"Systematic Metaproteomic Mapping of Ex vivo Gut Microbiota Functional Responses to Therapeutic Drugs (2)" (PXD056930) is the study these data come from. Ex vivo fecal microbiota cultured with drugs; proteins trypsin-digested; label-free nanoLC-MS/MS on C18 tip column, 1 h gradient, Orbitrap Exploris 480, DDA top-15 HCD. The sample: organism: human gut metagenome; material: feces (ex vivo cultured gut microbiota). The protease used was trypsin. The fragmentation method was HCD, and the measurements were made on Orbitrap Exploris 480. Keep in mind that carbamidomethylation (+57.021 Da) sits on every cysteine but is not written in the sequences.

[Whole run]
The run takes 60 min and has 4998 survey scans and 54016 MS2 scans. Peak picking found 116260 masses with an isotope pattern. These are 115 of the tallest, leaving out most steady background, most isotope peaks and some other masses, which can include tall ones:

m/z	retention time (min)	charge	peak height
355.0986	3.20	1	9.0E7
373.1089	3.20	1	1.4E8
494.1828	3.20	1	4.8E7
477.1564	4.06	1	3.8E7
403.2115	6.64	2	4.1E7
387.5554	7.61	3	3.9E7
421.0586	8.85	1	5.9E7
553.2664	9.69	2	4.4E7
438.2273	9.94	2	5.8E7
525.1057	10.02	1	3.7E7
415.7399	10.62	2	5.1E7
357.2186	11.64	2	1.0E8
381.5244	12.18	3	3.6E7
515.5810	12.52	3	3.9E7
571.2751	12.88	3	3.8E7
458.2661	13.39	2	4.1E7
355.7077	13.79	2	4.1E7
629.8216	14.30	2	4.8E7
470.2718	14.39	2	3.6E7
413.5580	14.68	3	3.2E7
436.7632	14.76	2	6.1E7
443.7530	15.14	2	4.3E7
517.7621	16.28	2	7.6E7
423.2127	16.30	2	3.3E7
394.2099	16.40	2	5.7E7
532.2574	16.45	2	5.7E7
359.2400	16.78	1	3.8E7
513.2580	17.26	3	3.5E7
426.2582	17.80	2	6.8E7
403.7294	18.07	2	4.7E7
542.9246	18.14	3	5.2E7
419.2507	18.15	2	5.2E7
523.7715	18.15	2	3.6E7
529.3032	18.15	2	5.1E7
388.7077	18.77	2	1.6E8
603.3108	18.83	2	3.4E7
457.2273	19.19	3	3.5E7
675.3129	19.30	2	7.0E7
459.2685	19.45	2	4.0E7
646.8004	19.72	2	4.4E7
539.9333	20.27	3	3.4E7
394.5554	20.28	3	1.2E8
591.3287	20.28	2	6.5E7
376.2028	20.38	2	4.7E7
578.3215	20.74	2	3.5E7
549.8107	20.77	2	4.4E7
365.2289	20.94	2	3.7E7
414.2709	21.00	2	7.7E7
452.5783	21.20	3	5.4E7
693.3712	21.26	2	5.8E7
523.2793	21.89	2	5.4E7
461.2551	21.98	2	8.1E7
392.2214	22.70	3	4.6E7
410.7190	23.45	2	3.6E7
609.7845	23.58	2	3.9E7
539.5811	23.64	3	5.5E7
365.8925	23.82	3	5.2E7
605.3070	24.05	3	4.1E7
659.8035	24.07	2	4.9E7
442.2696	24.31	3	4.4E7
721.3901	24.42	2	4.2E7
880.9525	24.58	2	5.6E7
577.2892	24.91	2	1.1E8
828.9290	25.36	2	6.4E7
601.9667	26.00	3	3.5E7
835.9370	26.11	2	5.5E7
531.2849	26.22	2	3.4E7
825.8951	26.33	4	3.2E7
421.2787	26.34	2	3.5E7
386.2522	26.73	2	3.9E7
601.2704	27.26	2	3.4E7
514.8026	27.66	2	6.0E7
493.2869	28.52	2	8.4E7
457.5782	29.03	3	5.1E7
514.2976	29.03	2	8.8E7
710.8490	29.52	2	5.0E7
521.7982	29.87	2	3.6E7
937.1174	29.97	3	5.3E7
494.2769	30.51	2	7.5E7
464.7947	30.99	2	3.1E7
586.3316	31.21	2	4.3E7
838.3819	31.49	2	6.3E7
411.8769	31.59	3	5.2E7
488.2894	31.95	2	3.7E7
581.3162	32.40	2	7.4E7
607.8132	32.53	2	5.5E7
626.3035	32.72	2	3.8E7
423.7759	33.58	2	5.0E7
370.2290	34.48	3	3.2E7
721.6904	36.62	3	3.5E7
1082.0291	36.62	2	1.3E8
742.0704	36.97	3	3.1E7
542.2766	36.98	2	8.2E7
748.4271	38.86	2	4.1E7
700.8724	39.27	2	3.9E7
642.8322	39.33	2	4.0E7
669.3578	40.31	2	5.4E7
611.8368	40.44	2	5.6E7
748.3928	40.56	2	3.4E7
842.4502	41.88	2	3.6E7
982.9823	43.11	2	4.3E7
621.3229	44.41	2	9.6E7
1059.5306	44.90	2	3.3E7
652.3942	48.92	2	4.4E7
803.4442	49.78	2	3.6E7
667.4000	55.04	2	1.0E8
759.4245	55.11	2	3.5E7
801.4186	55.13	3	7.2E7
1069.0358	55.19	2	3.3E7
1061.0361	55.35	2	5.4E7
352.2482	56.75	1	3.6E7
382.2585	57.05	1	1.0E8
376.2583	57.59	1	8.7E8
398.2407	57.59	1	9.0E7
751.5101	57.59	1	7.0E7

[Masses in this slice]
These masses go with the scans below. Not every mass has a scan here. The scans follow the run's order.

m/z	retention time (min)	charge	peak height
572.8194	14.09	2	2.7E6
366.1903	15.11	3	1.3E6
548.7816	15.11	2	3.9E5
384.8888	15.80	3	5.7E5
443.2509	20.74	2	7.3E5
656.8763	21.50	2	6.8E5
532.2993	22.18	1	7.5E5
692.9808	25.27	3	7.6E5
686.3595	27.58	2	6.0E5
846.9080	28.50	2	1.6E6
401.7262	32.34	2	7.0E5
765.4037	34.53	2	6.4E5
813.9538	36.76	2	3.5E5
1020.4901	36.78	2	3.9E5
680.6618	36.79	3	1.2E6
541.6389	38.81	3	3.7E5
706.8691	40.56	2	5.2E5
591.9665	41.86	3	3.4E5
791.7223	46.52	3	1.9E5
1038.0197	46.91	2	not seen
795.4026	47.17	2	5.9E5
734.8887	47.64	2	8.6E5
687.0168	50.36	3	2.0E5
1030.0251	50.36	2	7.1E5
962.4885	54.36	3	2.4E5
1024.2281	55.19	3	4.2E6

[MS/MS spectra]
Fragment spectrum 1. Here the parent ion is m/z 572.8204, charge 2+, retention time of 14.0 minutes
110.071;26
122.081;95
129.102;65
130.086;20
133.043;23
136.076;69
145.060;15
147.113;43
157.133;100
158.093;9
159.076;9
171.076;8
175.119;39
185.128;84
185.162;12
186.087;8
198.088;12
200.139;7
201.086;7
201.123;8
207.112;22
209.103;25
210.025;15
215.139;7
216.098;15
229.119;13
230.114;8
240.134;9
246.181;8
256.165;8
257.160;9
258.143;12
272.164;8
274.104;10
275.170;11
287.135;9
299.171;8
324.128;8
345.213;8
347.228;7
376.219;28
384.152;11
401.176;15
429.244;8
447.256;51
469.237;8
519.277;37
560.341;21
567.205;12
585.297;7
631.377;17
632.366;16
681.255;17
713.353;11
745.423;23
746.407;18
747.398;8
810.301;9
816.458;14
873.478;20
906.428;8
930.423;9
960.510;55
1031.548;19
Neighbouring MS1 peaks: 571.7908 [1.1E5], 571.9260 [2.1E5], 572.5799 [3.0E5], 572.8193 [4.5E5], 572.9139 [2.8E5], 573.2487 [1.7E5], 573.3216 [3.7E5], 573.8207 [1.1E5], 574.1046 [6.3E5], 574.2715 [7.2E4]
First choice: LASGANAIATQK
Match confidence: secure
Fragment matches: y1 = 147.113 | y2 = 275.170 | y3 = 376.219 | y4 = 447.256 | y5 = 560.341 | y6 = 631.377 | y7 = 745.423 | y8 = 816.458 | y9 = 873.478 | y10 = 960.510 | y11 = 1031.548 | b2 = 185.128 | b3 = 272.164 | b7 = 585.297 | y1-H2O = 129.102 | y1-NH3 = 130.086 | y2-H2O = 257.160 | y2-NH3 = 258.143 | y4-H2O = 429.244 | a2 = 157.133 | int SG = 145.060 | int AN-CO = 158.093 | int AS = 159.076 | int AN = 186.087 | int ASG-H2O = 198.088 | int ASG = 216.098 | int TQ = 230.114 | int AIA = 256.165 | int ASGA = 287.135 | int NAI = 299.171
Looks chimeric with: AHDENNECNIGDTVK, 3+, precursor 572.58. Ions: b2 = 209.103 | y2 = 246.181 | b3 = 324.128 | y3 = 347.228 | y5 = 519.277 | y6 = 632.366 | b6 = 681.255 | y7 = 746.407 | b7 = 810.301 | y8 = 906.428

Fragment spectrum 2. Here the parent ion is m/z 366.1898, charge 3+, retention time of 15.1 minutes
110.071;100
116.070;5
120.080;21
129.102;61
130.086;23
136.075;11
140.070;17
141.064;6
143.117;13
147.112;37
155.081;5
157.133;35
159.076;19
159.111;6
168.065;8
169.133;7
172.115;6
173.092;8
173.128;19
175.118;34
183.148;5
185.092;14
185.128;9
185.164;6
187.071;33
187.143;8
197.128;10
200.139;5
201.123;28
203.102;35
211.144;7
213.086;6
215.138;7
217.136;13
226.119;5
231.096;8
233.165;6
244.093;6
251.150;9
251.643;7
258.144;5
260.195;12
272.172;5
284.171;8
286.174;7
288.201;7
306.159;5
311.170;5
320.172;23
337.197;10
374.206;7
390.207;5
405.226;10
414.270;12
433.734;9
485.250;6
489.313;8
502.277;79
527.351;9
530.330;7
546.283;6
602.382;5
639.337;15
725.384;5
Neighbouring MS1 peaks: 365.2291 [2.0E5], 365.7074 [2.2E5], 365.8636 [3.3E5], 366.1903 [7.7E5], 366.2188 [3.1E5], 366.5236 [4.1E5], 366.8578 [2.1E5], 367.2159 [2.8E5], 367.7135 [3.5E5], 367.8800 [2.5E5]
First choice: TEGGIHPVMR
Match confidence: secure
Fragment matches: y1 = 175.118 | y2 = 306.159 | y3 = 405.226 | y4 = 502.277 | y4++ = 251.643 | y5 = 639.337 | y5++ = 320.172 | y8++ = 433.734 | b2 = 231.096 | y4-NH3 = 485.250 | b2-H2O = 213.086 | a2 = 203.102 | int EGG = 244.093 | imm(H) = 110.071

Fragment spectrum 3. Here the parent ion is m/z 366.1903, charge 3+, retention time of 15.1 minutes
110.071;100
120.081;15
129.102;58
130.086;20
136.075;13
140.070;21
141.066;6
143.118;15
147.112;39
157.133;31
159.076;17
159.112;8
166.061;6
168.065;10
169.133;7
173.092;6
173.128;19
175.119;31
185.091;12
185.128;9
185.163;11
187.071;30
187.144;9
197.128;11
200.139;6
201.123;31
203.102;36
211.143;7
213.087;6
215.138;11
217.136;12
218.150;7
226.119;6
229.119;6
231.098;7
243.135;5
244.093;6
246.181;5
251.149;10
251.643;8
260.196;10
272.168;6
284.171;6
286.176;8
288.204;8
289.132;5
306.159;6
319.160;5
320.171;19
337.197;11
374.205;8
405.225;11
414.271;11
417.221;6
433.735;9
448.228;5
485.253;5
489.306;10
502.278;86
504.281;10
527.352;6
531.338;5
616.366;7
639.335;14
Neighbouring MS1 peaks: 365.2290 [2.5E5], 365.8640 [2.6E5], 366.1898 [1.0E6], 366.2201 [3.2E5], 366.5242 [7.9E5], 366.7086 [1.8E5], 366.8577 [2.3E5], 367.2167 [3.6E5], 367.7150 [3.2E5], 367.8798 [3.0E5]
The same precursor as scan 2 and at about the same time. The peaks in common include that scan's y1, y2, y3, y4, y4++, y5, y5++ and y8++.
First choice: TEGGIHPVMR
Match confidence: secure
Fragment matches: y1 = 175.119 | y2 = 306.159 | y3 = 405.225 | y4 = 502.278 | y4++ = 251.643 | y5 = 639.335 | y5++ = 320.171 | y8++ = 433.735 | b2 = 231.098 | y2-NH3 = 289.132 | y4-NH3 = 485.253 | b2-H2O = 213.087 | a2 = 203.102 | int EGG = 244.093 | imm(H) = 110.071

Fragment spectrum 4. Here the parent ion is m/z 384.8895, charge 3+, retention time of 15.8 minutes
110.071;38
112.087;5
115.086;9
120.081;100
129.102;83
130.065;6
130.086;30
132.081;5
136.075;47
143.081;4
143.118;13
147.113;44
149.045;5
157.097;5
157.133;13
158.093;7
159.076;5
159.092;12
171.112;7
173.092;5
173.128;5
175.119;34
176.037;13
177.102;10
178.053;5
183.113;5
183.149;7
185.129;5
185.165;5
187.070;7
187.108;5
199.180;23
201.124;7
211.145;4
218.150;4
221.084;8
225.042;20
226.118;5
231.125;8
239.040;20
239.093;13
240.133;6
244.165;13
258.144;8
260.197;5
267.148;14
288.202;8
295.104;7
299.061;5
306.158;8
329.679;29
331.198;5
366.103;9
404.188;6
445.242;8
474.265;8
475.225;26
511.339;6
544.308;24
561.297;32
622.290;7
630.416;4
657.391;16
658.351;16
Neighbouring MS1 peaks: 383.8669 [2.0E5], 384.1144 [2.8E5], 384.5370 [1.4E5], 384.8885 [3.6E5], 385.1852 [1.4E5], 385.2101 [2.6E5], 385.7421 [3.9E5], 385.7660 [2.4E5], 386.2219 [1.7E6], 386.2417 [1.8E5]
First choice: LKHWEAIQK
Match confidence: uncertain
Fragment matches: y1 = 147.113 | y1-H2O = 129.102 | y1-NH3 = 130.086 | y2-NH3 = 258.144 | imm(H) = 110.071 | imm(W) = 159.092

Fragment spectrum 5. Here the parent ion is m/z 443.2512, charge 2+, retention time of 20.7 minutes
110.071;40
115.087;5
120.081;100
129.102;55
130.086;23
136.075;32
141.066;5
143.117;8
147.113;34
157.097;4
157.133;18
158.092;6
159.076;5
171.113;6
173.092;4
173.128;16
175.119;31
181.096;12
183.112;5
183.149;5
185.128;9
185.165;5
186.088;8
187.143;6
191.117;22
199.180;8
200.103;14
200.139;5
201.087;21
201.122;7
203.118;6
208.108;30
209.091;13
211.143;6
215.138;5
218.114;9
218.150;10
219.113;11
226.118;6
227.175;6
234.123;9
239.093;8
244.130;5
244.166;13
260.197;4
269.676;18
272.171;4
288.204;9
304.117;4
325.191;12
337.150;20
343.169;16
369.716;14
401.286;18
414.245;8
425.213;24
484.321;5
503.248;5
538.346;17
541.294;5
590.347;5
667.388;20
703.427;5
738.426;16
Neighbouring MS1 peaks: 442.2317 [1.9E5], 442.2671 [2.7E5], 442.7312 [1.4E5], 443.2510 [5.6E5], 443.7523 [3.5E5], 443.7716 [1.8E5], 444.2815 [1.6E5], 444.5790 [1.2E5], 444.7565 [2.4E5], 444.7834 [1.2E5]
First choice: FAEHLIR
Match confidence: secure
Fragment matches: y1 = 175.119 | y2 = 288.204 | y3 = 401.286 | y4 = 538.346 | y4++ = 269.676 | y5 = 667.388 | y6 = 738.426 | y6++ = 369.716 | b2 = 219.113 | y1-NH3 = 158.092 | y5-H2O++ = 325.191 | a2 = 191.117 | imm(H) = 110.071 | imm(F) = 120.081

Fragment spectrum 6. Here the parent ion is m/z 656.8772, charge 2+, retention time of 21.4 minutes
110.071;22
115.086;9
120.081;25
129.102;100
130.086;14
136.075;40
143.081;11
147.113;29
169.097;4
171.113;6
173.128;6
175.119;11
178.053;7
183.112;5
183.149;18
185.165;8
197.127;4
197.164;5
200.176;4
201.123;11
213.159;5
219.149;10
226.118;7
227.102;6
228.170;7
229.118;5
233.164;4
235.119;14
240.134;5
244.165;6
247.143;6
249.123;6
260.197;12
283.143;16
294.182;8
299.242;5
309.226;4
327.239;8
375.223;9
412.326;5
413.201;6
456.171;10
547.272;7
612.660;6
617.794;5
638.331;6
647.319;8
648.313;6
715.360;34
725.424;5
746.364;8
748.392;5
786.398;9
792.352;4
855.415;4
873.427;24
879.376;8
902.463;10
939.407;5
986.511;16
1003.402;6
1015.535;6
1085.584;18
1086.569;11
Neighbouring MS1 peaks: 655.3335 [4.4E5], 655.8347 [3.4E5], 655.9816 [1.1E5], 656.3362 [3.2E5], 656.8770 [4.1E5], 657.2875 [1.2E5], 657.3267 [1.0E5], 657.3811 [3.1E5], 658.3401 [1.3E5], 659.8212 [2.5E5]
First choice: KVVISAPAGN[Deamidated]DLK
Match confidence: probable
Fragment matches: y1 = 147.113 | y2 = 260.197 | y3 = 375.223 | y5 = 547.272 | y7 = 715.360 | y8 = 786.398 | y9 = 873.427 | y10 = 986.511 | y11 = 1085.584 | b2 = 228.170 | b3 = 327.239 | y1-H2O = 129.102 | y1-NH3 = 130.086 | y9-H2O = 855.415 | b3-H2O = 309.226 | a2 = 200.176 | a3 = 299.242 | int PAG = 226.118 | int APA = 240.134 | int PAGN[Deamidated]D = 456.171

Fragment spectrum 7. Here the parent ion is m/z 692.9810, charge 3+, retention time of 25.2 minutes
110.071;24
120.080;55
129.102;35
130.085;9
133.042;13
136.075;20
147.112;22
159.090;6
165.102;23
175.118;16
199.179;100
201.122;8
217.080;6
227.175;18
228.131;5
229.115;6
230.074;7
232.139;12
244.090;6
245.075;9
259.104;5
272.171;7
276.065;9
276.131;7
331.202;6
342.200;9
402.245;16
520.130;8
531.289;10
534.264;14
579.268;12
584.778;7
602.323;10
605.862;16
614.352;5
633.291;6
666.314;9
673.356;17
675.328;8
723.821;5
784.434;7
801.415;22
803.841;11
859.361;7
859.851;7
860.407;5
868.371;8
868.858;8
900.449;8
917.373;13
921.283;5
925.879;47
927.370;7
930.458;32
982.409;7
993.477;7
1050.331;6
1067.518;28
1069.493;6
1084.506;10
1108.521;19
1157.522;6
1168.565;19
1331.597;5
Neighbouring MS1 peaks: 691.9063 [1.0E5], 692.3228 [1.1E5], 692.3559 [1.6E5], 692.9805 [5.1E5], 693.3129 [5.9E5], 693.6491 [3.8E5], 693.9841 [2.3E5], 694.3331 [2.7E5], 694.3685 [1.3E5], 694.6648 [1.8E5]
First choice: LIDECDYTHEQAAEAVGR
Match confidence: secure
Fragment matches: y1 = 175.118 | y2 = 232.139 | y4 = 402.245 | y5 = 531.289 | y6 = 602.323 | y7 = 673.356 | y8 = 801.415 | y9 = 930.458 | y10 = 1067.518 | y10++ = 534.264 | y11 = 1168.565 | y11++ = 584.778 | y12++ = 666.314 | y13++ = 723.821 | y14++ = 803.841 | y15++ = 868.371 | y16++ = 925.879 | y17++ = 982.409 | b2 = 227.175 | b3 = 342.200 | y15-H2O++ = 859.361 | y15-NH3++ = 859.851 | y16-NH3++ = 917.373 | a2 = 199.179 | int ID-CO = 201.122 | int DE-CO = 217.080 | int AVG = 228.131 | int ID = 229.115 | int DE = 245.075 | int CD = 276.065 | int DECD = 520.130 | imm(H) = 110.071 | imm(C(cam)) = 133.042 | imm(Y) = 136.075

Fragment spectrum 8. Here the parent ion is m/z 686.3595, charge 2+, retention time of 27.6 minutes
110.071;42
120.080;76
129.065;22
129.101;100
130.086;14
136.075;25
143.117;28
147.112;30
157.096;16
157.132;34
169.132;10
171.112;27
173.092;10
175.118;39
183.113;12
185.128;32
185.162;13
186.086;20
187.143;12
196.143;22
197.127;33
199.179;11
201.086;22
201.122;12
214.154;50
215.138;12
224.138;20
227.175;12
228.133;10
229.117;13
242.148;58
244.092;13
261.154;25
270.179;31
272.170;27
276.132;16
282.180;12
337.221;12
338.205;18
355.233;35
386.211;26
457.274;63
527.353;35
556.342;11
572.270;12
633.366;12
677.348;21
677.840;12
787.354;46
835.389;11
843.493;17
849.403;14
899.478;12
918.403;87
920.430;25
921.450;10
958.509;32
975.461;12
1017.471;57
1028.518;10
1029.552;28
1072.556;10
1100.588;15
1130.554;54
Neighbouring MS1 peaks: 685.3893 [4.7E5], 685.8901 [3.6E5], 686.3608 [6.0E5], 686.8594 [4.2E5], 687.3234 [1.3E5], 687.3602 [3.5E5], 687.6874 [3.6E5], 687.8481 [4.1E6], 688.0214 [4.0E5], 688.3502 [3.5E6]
First choice: QLLVMTNADNPR
Match confidence: secure
Fragment matches: y1 = 175.118 | y2 = 272.170 | y3 = 386.211 | y5 = 572.270 | y8 = 918.403 | y9 = 1017.471 | y10 = 1130.554 | b2 = 242.148 | b3 = 355.233 | b2-H2O = 224.138 | b3-H2O = 337.221 | b3-NH3 = 338.205 | a2 = 214.154 | parent-H2O++ = 677.348 | parent-NH3++ = 677.840
Looks chimeric with: VGLAADGSATPALVK, 2+, precursor 685.39. Ions: y1 = 147.112 | b2 = 157.096 | b3 = 270.179 | y5 = 527.353 | y10 = 958.509 | y11 = 1029.552 | y12 = 1100.588

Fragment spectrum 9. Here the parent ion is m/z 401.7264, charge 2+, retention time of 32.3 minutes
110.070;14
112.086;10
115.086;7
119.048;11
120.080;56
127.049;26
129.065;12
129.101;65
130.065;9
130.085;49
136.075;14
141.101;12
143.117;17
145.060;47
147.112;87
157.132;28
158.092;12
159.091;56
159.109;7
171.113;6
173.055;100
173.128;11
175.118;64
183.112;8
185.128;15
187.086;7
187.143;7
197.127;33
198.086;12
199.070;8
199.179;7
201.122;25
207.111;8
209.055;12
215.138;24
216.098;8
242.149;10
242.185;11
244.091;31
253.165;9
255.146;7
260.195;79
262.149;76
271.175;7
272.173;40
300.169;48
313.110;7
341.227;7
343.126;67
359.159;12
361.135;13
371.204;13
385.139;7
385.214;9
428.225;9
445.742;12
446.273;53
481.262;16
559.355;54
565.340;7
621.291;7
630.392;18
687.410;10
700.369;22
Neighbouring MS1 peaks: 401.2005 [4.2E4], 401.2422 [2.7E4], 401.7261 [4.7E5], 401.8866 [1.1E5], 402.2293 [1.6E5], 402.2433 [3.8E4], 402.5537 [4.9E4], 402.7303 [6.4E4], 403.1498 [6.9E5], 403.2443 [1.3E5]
First choice: DGALWLK
Match confidence: secure
Fragment matches: y1 = 147.112 | y2 = 260.195 | y3 = 446.273 | y4 = 559.355 | y5 = 630.392 | y6 = 687.410 | b2 = 173.055 | b3 = 244.091 | y1-H2O = 129.101 | y1-NH3 = 130.085 | y2-H2O = 242.185 | a2 = 145.060 | a3 = 216.098 | int GAL = 242.149 | int ALW = 371.204 | int GALW = 428.225 | imm(W) = 159.091

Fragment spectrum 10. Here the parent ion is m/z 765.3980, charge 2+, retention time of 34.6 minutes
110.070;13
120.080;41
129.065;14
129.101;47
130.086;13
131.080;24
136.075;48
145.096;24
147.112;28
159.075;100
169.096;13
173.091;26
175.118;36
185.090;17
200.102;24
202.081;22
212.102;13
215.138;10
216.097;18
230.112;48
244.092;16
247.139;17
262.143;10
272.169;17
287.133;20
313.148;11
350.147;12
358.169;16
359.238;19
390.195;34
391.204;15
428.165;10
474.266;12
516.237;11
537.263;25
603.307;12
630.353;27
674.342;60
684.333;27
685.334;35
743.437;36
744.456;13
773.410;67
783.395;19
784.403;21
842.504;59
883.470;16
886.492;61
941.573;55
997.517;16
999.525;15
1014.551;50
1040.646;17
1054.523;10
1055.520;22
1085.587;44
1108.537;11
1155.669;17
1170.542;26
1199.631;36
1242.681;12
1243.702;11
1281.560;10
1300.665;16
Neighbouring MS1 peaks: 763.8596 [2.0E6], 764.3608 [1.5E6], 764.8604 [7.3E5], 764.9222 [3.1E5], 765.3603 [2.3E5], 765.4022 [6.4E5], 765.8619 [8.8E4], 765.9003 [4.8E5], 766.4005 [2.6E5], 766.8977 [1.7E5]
First choice: SAATNAQLVAEDIAR
Match confidence: secure
Fragment matches: y1 = 175.118 | y3 = 359.238 | y4 = 474.266 | y5 = 603.307 | y6 = 674.342 | y7 = 773.410 | y8 = 886.492 | y9 = 1014.551 | y10 = 1085.587 | y11 = 1199.631 | y12 = 1300.665 | b2 = 159.075 | b3 = 230.112 | b6 = 516.237 | y9-NH3 = 997.517 | b3-H2O = 212.102 | b4-H2O = 313.148 | a2 = 131.080 | int ATN = 287.133
Looks chimeric with: TGAQDGDVVFFGADK, 2+, precursor 763.86. Ions: y1 = 147.112 | b4 = 358.169 | y4 = 390.195 | y5 = 537.263 | y6 = 684.333 | y7 = 783.395

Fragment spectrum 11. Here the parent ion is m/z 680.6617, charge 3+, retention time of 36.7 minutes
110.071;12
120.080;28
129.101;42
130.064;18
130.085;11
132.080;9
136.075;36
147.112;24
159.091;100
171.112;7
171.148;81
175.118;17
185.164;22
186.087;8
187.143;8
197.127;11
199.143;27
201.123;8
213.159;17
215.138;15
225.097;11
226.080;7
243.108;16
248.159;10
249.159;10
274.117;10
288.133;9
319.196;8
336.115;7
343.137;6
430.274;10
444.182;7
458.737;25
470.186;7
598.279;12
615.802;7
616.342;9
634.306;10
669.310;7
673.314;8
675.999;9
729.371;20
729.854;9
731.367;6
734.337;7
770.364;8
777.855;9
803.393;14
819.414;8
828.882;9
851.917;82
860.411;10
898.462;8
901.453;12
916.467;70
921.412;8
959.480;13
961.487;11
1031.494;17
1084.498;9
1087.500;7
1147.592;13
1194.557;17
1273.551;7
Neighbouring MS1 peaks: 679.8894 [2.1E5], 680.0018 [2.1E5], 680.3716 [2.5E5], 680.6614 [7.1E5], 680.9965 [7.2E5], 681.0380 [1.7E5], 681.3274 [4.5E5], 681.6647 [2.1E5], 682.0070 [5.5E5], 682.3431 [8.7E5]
First choice: VVWTSSWYDPGKEADATK
Match confidence: secure
Fragment matches: y1 = 147.112 | y2 = 248.159 | y3 = 319.196 | y6 = 634.306 | y8 = 819.414 | y9 = 916.467 | y9++ = 458.737 | y10 = 1031.494 | y11 = 1194.557 | y13++ = 734.337 | y14++ = 777.855 | y16++ = 921.412 | b2 = 199.143 | y1-H2O = 129.101 | y1-NH3 = 130.085 | y9-H2O = 898.462 | a2 = 171.148 | int SW = 274.117 | int WT = 288.133 | int PGKEAD = 598.279 | imm(Y) = 136.075 | imm(W) = 159.091

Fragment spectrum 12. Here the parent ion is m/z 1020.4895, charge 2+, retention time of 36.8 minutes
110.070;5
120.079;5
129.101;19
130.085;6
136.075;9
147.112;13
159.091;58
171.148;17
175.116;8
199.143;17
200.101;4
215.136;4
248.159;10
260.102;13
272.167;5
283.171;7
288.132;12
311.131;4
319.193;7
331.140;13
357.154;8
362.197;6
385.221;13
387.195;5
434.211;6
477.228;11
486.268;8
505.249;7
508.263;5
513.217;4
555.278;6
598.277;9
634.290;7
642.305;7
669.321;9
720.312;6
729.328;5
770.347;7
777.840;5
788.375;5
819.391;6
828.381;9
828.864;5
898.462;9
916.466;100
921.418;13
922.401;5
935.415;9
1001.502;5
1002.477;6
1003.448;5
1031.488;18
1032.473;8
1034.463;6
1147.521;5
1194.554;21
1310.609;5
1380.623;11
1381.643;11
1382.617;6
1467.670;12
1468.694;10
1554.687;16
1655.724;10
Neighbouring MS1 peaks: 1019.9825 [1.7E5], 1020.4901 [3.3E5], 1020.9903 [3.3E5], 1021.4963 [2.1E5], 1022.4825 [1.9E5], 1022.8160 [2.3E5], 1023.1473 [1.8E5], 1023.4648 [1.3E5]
Same neutral mass as scan 11, in a different charge state and at about the same time. Shared peaks include that scan's y1, y2, y3, y9, y10, y11, y14++ and y16++.
First choice: VVWTSSWYDPGKEADATK
Match confidence: secure
Fragment matches: y1 = 147.112 | y2 = 248.159 | y3 = 319.193 | y5 = 505.249 | y6 = 634.290 | y9 = 916.466 | y10 = 1031.488 | y11 = 1194.554 | y12 = 1380.623 | y13 = 1467.670 | y14 = 1554.687 | y14++ = 777.840 | y15 = 1655.724 | y15++ = 828.381 | y16++ = 921.418 | b2 = 199.143 | b3 = 385.221 | b4 = 486.268 | y1-H2O = 129.101 | y1-NH3 = 130.085 | y9-H2O = 898.462 | b5-H2O = 555.278 | a2 = 171.148 | int WT = 288.132 | int PGKEAD = 598.277 | imm(Y) = 136.075 | imm(W) = 159.091

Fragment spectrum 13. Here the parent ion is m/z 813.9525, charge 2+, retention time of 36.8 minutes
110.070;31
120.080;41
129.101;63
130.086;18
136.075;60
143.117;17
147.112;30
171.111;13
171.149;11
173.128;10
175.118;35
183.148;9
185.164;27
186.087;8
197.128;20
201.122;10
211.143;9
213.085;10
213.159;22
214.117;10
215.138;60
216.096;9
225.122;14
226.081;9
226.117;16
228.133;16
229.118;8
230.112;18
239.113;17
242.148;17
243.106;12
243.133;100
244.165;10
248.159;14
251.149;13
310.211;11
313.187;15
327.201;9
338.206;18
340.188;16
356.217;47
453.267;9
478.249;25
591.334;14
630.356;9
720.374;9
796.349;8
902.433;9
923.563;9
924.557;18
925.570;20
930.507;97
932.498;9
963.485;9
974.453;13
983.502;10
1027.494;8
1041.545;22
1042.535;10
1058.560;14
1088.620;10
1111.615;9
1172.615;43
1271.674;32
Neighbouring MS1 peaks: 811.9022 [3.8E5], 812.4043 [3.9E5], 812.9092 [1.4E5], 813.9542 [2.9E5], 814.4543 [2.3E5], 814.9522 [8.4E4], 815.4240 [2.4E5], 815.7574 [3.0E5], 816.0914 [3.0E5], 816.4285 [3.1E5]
First choice: ELIVNQPLEITETK
Match confidence: secure
Fragment matches: y1 = 147.112 | y2 = 248.159 | y4 = 478.249 | y5 = 591.334 | y6 = 720.374 | y8 = 930.507 | y9 = 1058.560 | y10 = 1172.615 | y11 = 1271.674 | b2 = 243.133 | b3 = 356.217 | y1-H2O = 129.101 | y1-NH3 = 130.086 | y9-NH3 = 1041.545 | b2-H2O = 225.122 | b3-H2O = 338.206 | a2 = 215.138 | int PL-CO = 183.148 | int IV-CO = 185.164 | int PL = 211.143 | int IV = 213.159 | int VN = 214.117 | int QP = 226.117 | int NQ = 243.106 | int IVN = 327.201 | int PLE = 340.188 | int PLEI = 453.267

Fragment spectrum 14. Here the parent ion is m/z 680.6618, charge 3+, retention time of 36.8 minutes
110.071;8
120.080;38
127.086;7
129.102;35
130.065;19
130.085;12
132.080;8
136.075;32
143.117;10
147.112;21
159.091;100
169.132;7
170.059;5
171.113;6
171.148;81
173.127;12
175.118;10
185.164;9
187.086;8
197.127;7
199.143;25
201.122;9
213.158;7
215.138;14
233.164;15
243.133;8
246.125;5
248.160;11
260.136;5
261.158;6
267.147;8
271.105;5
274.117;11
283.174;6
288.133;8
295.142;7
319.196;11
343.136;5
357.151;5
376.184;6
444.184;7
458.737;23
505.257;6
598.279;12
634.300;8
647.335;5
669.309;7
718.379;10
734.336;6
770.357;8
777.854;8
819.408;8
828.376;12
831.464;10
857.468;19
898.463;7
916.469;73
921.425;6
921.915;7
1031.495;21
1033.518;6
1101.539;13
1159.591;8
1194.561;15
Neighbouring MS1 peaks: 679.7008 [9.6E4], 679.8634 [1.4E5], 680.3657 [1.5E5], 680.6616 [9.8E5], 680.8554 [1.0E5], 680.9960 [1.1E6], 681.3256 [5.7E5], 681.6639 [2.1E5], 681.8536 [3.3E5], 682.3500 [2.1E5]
The same precursor as scan 11 and at about the same time. Recurring here: scan 11's y6, y8, y9, y9++, y10, y11, y13++ and y14++.
First choice: VVWTSSWYDPGKEADATK
Match confidence: secure
Fragment matches: y1 = 147.112 | y2 = 248.160 | y3 = 319.196 | y5 = 505.257 | y6 = 634.300 | y8 = 819.408 | y9 = 916.469 | y9++ = 458.737 | y10 = 1031.495 | y11 = 1194.561 | y13++ = 734.336 | y14++ = 777.854 | y15++ = 828.376 | b2 = 199.143 | y1-H2O = 129.102 | y1-NH3 = 130.085 | y9-H2O = 898.463 | a2 = 171.148 | int SW-CO = 246.125 | int WT-CO = 260.136 | int SW = 274.117 | int PGK = 283.174 | int WT = 288.133 | int PGKEAD = 598.279 | imm(Y) = 136.075 | imm(W) = 159.091

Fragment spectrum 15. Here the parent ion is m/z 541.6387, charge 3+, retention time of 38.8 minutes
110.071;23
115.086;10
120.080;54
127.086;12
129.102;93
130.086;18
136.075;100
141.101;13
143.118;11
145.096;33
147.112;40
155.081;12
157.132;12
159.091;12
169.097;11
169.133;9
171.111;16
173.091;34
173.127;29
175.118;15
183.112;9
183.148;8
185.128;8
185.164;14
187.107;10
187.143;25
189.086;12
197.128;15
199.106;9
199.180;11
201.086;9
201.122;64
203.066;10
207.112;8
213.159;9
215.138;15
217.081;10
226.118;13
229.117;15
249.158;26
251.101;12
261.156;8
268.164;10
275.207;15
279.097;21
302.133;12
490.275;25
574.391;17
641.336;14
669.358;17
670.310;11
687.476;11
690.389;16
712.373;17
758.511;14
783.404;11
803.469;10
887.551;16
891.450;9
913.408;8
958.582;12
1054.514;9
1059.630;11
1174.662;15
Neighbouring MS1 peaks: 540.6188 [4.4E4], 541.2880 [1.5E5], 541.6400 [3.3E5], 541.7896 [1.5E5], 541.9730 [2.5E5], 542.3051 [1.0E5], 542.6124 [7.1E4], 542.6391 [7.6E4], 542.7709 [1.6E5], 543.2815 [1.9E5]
First choice: ATLYDTAEAISLVKK
Match confidence: secure
Fragment matches: y1 = 147.112 | y2 = 275.207 | y5 = 574.391 | y6 = 687.476 | y7 = 758.511 | y8 = 887.551 | y9 = 958.582 | y10 = 1059.630 | y11 = 1174.662 | y12++ = 669.358 | b2 = 173.091 | y1-H2O = 129.102 | y1-NH3 = 130.086 | b2-H2O = 155.081 | b3-H2O = 268.164 | a2 = 145.096 | int TAE = 302.133 | imm(Y) = 136.075

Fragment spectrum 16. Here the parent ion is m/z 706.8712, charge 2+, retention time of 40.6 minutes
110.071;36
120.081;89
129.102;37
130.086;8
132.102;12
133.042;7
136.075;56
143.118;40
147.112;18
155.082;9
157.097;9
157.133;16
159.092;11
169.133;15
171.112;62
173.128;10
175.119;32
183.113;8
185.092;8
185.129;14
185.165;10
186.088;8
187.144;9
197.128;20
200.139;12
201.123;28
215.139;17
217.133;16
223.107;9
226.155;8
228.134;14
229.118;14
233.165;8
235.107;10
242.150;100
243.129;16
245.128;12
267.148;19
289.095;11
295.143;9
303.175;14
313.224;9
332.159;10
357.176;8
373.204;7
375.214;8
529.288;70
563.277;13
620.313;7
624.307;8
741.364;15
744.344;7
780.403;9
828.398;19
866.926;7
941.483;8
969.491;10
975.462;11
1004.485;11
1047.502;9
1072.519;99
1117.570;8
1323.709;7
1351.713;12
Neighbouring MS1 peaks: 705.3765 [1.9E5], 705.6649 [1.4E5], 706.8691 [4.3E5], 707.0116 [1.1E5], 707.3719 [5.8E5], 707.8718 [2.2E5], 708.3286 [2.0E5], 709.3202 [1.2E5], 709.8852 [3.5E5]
First choice: AVAVPFSPDPAWR
Match confidence: secure
Fragment matches: y1 = 175.119 | y4 = 529.288 | y6 = 741.364 | y7 = 828.398 | y8 = 975.462 | y9 = 1072.519 | b2 = 171.112 | b3 = 242.150 | a2 = 143.118 | int SP-CO = 157.097 | int VP-CO = 169.133 | int SP = 185.092 | int VP = 197.128 | int PF-CO = 217.133 | int FS = 235.107 | int PF = 245.128 | int PFS = 332.159 | imm(F) = 120.081 | imm(W) = 159.092

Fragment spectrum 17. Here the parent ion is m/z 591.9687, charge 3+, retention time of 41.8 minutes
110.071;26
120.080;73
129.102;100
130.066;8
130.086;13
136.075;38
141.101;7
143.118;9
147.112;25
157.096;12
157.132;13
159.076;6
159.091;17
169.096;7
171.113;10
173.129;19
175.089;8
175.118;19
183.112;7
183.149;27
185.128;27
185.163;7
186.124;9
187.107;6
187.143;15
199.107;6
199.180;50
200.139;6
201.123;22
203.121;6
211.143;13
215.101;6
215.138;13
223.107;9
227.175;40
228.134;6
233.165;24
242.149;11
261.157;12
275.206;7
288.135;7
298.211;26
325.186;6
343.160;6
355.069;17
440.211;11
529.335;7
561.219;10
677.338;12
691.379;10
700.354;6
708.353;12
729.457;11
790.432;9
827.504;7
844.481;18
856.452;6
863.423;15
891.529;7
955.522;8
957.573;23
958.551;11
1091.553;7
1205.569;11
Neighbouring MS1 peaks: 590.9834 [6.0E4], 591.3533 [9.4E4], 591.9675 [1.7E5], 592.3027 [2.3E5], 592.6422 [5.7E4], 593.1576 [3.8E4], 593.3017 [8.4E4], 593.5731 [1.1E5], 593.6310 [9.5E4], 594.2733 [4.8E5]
First choice: GVMAPLNDLWTDDAKK
Match confidence: secure
Fragment matches: y1 = 147.112 | y2 = 275.206 | y6 = 677.338 | y7 = 863.423 | y10 = 1205.569 | y12++ = 708.353 | b2 = 157.096 | b3 = 288.135 | y1-NH3 = 130.086 | a2 = 129.102 | int PLN = 325.186 | int LND = 343.160 | int PLND = 440.211 | imm(W) = 159.091

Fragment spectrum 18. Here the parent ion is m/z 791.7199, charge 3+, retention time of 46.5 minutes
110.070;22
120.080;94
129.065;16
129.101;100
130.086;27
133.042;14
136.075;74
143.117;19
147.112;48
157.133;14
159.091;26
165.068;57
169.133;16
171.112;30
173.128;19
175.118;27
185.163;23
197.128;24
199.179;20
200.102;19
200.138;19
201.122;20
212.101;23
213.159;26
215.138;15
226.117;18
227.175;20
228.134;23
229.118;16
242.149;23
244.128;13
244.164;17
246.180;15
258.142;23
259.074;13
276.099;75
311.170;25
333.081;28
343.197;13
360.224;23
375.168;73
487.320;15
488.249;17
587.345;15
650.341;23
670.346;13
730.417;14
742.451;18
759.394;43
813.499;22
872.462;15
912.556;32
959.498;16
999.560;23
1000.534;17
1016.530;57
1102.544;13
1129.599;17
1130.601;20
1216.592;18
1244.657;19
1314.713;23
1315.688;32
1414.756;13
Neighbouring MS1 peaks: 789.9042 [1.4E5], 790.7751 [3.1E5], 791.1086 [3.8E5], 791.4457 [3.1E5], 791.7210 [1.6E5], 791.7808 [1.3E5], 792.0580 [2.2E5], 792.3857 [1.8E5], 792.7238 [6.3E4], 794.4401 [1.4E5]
First choice: CDGIASLGAAQLNNEEGWLVQK
Match confidence: probable
Fragment matches: y1 = 147.112 | y4 = 487.320 | y4++ = 244.164 | y6 = 730.417 | y9 = 1102.544 | y10 = 1216.592 | b3 = 333.081 | y1-H2O = 129.101 | y1-NH3 = 130.086 | y2-NH3 = 258.142 | a1 = 133.042 | imm(W) = 159.091
Looks chimeric with: M[Oxidation]QVILLDKVANLGSLGDQVNVK, 3+, precursor 790.77. Ions: y2 = 246.180 | b2 = 276.099 | y3 = 360.224 | b3 = 375.168 | b4 = 488.249 | y5 = 587.345 | y7 = 759.394 | y10 = 1016.530

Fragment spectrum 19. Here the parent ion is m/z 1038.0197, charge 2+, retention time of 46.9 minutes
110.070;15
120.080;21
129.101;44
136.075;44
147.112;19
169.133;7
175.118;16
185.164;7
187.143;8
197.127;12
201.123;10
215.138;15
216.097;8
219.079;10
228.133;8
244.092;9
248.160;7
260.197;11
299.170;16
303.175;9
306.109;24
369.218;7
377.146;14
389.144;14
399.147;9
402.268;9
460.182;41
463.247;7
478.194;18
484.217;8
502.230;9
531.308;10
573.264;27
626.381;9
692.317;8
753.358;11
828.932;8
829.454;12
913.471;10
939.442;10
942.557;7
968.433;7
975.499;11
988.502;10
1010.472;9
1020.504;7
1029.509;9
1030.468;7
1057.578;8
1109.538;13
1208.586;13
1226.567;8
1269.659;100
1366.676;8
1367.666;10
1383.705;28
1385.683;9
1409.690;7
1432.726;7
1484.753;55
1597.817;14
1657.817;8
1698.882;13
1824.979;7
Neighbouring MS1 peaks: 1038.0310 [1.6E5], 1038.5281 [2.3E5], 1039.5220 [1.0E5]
First choice: ASM[Oxidation]ATITNPDDLNALEAALK
Match confidence: secure
Fragment matches: y1 = 147.112 | y2 = 260.197 | y4 = 402.268 | y5 = 531.308 | y9 = 942.557 | y10 = 1057.578 | y12 = 1269.659 | y13 = 1383.705 | y14 = 1484.753 | y15 = 1597.817 | y16 = 1698.882 | b3 = 306.109 | b4 = 377.146 | b5 = 478.194 | b7 = 692.317 | y1-H2O = 129.101 | y6-H2O = 626.381 | y13-NH3 = 1366.676 | b5-H2O = 460.182 | b6-H2O = 573.264 | parent-NH3++ = 1029.509 | int TI-CO = 187.143 | int TI-H2O = 197.127 | int TI = 215.138 | int TN = 216.097 | int M[Oxidation]A = 219.079 | int LN = 228.133 | int LNA = 299.170

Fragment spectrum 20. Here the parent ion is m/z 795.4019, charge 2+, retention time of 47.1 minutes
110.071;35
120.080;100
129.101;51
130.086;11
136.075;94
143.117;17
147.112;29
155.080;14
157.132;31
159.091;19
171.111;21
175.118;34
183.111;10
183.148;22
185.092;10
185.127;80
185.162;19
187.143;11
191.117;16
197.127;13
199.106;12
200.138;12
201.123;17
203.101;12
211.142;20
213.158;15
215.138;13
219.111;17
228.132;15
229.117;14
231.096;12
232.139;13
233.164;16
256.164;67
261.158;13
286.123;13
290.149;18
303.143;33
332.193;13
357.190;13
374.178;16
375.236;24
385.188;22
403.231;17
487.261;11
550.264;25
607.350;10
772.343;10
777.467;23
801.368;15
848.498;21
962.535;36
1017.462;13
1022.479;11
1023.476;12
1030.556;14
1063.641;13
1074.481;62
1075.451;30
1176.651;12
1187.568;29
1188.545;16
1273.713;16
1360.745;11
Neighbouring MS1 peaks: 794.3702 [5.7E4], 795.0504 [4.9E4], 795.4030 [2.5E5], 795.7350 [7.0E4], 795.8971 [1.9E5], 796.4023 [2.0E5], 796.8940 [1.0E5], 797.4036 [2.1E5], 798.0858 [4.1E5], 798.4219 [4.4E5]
First choice: LAAFLGSEDAQLAHF
Match confidence: secure
Fragment matches: y2 = 303.143 | y3 = 374.178 | y4 = 487.261 | y7 = 801.368 | y9 = 1017.462 | y10 = 1074.481 | y11 = 1187.568 | b2 = 185.127 | b3 = 256.164 | b4 = 403.231 | a2 = 157.132 | a4 = 375.236 | int AAF = 290.149 | int AFL = 332.193 | imm(H) = 110.071 | imm(F) = 120.080

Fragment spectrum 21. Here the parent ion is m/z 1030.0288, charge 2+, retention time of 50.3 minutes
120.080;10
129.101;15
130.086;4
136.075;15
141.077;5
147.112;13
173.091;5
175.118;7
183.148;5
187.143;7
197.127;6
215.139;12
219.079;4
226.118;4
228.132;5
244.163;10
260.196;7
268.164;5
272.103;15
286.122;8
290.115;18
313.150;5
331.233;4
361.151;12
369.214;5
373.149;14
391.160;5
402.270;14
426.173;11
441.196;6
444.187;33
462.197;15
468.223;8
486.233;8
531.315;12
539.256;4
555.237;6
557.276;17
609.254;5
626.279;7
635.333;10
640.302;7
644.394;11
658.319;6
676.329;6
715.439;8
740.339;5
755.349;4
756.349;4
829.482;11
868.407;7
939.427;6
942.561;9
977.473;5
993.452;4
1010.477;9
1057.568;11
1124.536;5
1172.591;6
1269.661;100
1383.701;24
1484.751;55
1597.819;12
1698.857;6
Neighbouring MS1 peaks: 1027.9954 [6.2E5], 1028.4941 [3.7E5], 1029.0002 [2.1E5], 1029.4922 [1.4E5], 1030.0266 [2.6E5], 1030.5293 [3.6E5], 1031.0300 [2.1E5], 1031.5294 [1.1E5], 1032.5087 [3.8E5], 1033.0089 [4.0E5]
Compared with scan 19, this peptide measures about 15.98 Da lighter. Recurring here: that scan's y5, y9, y10, y12, y13, y14, y15 and y16. Shifted by that mass: scan 19's b7 to 676.329.
First choice: ASMATITNPDDLNALEAALK
Match confidence: probable
Fragment matches: y1 = 147.112 | y2 = 260.196 | y3 = 331.233 | y4 = 402.270 | y5 = 531.315 | y6 = 644.394 | y7 = 715.439 | y8 = 829.482 | y9 = 942.561 | y10 = 1057.568 | y11 = 1172.591 | y12 = 1269.661 | y12++ = 635.333 | y13 = 1383.701 | y14 = 1484.751 | y15 = 1597.819 | y16 = 1698.857 | b3 = 290.115 | b4 = 361.151 | b5 = 462.197 | b7 = 676.329 | y1-H2O = 129.101 | y1-NH3 = 130.086 | b3-H2O = 272.103 | b5-H2O = 444.187 | b6-H2O = 557.276 | b7-H2O = 658.319 | int AT = 173.091 | int TI-CO = 187.143 | int TI-H2O = 197.127 | int TI = 215.139 | int SM = 219.079 | int LN = 228.132 | int TNP = 313.150 | int SMAT = 391.160 | int PDDL = 441.196 | int PDDLN = 555.237

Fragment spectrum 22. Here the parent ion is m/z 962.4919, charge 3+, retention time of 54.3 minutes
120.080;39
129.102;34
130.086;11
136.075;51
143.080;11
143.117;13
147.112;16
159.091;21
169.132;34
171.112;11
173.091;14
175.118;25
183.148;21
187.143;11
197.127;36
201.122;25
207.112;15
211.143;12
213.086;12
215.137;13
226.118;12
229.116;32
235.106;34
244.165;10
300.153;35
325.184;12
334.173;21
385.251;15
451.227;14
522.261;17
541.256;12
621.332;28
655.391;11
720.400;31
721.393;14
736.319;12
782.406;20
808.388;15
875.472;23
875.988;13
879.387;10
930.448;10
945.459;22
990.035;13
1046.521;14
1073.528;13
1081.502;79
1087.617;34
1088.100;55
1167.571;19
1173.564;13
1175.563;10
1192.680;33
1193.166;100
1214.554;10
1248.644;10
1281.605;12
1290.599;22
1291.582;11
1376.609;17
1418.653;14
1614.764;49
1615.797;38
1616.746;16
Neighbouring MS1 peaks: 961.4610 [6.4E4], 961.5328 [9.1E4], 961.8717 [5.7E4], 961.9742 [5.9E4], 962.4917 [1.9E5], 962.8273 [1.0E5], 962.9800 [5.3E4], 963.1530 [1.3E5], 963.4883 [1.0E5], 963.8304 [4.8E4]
First choice: SFVFAPPQQAVVPVQDETYSYFPIR
Match confidence: secure
Fragment matches: y1 = 175.118 | y3 = 385.251 | y6 = 782.406 | y7 = 945.459 | y8 = 1046.521 | y9 = 1175.563 | y10 = 1290.599 | y11 = 1418.653 | y13 = 1614.764 | y20++ = 1167.571 | b2 = 235.106 | b3 = 334.173 | b10 = 1073.528 | a2 = 207.112 | int PVQ = 325.184 | int PPQQ = 451.227 | int PPQQA = 522.261 | int PPQQAV = 621.332 | imm(F) = 120.080 | imm(Y) = 136.075

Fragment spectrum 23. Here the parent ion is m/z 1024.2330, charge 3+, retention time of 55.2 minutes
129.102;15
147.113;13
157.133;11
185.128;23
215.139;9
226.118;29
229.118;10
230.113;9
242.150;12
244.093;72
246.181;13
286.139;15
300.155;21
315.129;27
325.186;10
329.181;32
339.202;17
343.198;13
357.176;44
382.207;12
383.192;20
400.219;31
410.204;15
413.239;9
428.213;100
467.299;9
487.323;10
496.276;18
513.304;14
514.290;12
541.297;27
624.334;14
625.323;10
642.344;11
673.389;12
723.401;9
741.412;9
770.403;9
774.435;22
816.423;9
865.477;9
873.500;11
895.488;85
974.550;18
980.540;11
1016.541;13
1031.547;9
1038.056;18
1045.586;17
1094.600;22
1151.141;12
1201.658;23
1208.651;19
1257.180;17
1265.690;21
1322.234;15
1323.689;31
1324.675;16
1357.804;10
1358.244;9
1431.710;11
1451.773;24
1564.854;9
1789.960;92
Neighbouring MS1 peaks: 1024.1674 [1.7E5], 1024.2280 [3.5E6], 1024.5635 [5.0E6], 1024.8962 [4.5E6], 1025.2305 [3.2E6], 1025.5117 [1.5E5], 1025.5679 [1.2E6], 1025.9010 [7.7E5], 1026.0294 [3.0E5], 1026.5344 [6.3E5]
First choice: AGDLAIQTLIDAVPQIKDYATVTGEQIVK
Match confidence: secure
Fragment matches: y1 = 147.113 | y2 = 246.181 | y4 = 487.323 | y6 = 673.389 | y7 = 774.435 | y8 = 873.500 | y9 = 974.550 | y10 = 1045.586 | y11 = 1208.651 | y12 = 1323.689 | y13 = 1451.773 | y14 = 1564.854 | y16 = 1789.960 | y16++ = 895.488 | y18++ = 980.540 | y19++ = 1038.056 | y20++ = 1094.600 | y21++ = 1151.141 | y22++ = 1201.658 | y23++ = 1265.690 | y24++ = 1322.234 | b3 = 244.093 | b4 = 357.176 | b5 = 428.213 | b6 = 541.297 | b8 = 770.403 | y1-H2O = 129.102 | y10-H2O++ = 514.290 | y23-NH3++ = 1257.180 | b5-H2O = 410.204 | b9-H2O = 865.477 | a4 = 329.181 | a5 = 400.219 | a6 = 513.304 | int LA-CO = 157.133 | int LA = 185.128 | int TL = 215.139 | int PQ = 226.118 | int DL = 229.118 | int QT = 230.113 | int IQ = 242.150 | int GDL = 286.139 | int DLA = 300.155 | int GEQ = 315.129 | int VPQ = 325.186 | int PQI = 339.202 | int IQT = 343.198 | int DAVP = 383.192 | int DLAI = 413.239 | int PQIK = 467.299

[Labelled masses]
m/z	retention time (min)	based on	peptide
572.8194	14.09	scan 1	LASGANAIATQK
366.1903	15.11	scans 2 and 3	TEGGIHPVMR
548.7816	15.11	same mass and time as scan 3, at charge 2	TEGGIHPVMR
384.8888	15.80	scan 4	LKHWEAIQK (uncertain)
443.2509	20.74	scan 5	FAEHLIR
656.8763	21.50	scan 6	KVVISAPAGN[Deamidated]DLK
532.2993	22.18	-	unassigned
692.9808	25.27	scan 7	LIDECDYTHEQAAEAVGR
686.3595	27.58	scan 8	QLLVMTNADNPR
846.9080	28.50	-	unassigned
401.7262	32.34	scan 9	DGALWLK
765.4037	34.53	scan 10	SAATNAQLVAEDIAR
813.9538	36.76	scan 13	ELIVNQPLEITETK
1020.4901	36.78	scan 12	VVWTSSWYDPGKEADATK
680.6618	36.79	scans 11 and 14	VVWTSSWYDPGKEADATK
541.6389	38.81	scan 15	ATLYDTAEAISLVKK
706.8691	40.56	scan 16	AVAVPFSPDPAWR
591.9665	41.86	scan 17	GVMAPLNDLWTDDAKK
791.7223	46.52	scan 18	CDGIASLGAAQLNNEEGWLVQK
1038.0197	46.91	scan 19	ASM[Oxidation]ATITNPDDLNALEAALK
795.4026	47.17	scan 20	LAAFLGSEDAQLAHF
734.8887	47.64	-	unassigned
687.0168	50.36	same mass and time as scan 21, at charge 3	ASMATITNPDDLNALEAALK
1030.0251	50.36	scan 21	ASMATITNPDDLNALEAALK
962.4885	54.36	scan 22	SFVFAPPQQAVVPVQDETYSYFPIR
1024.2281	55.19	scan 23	AGDLAIQTLIDAVPQIKDYATVTGEQIVK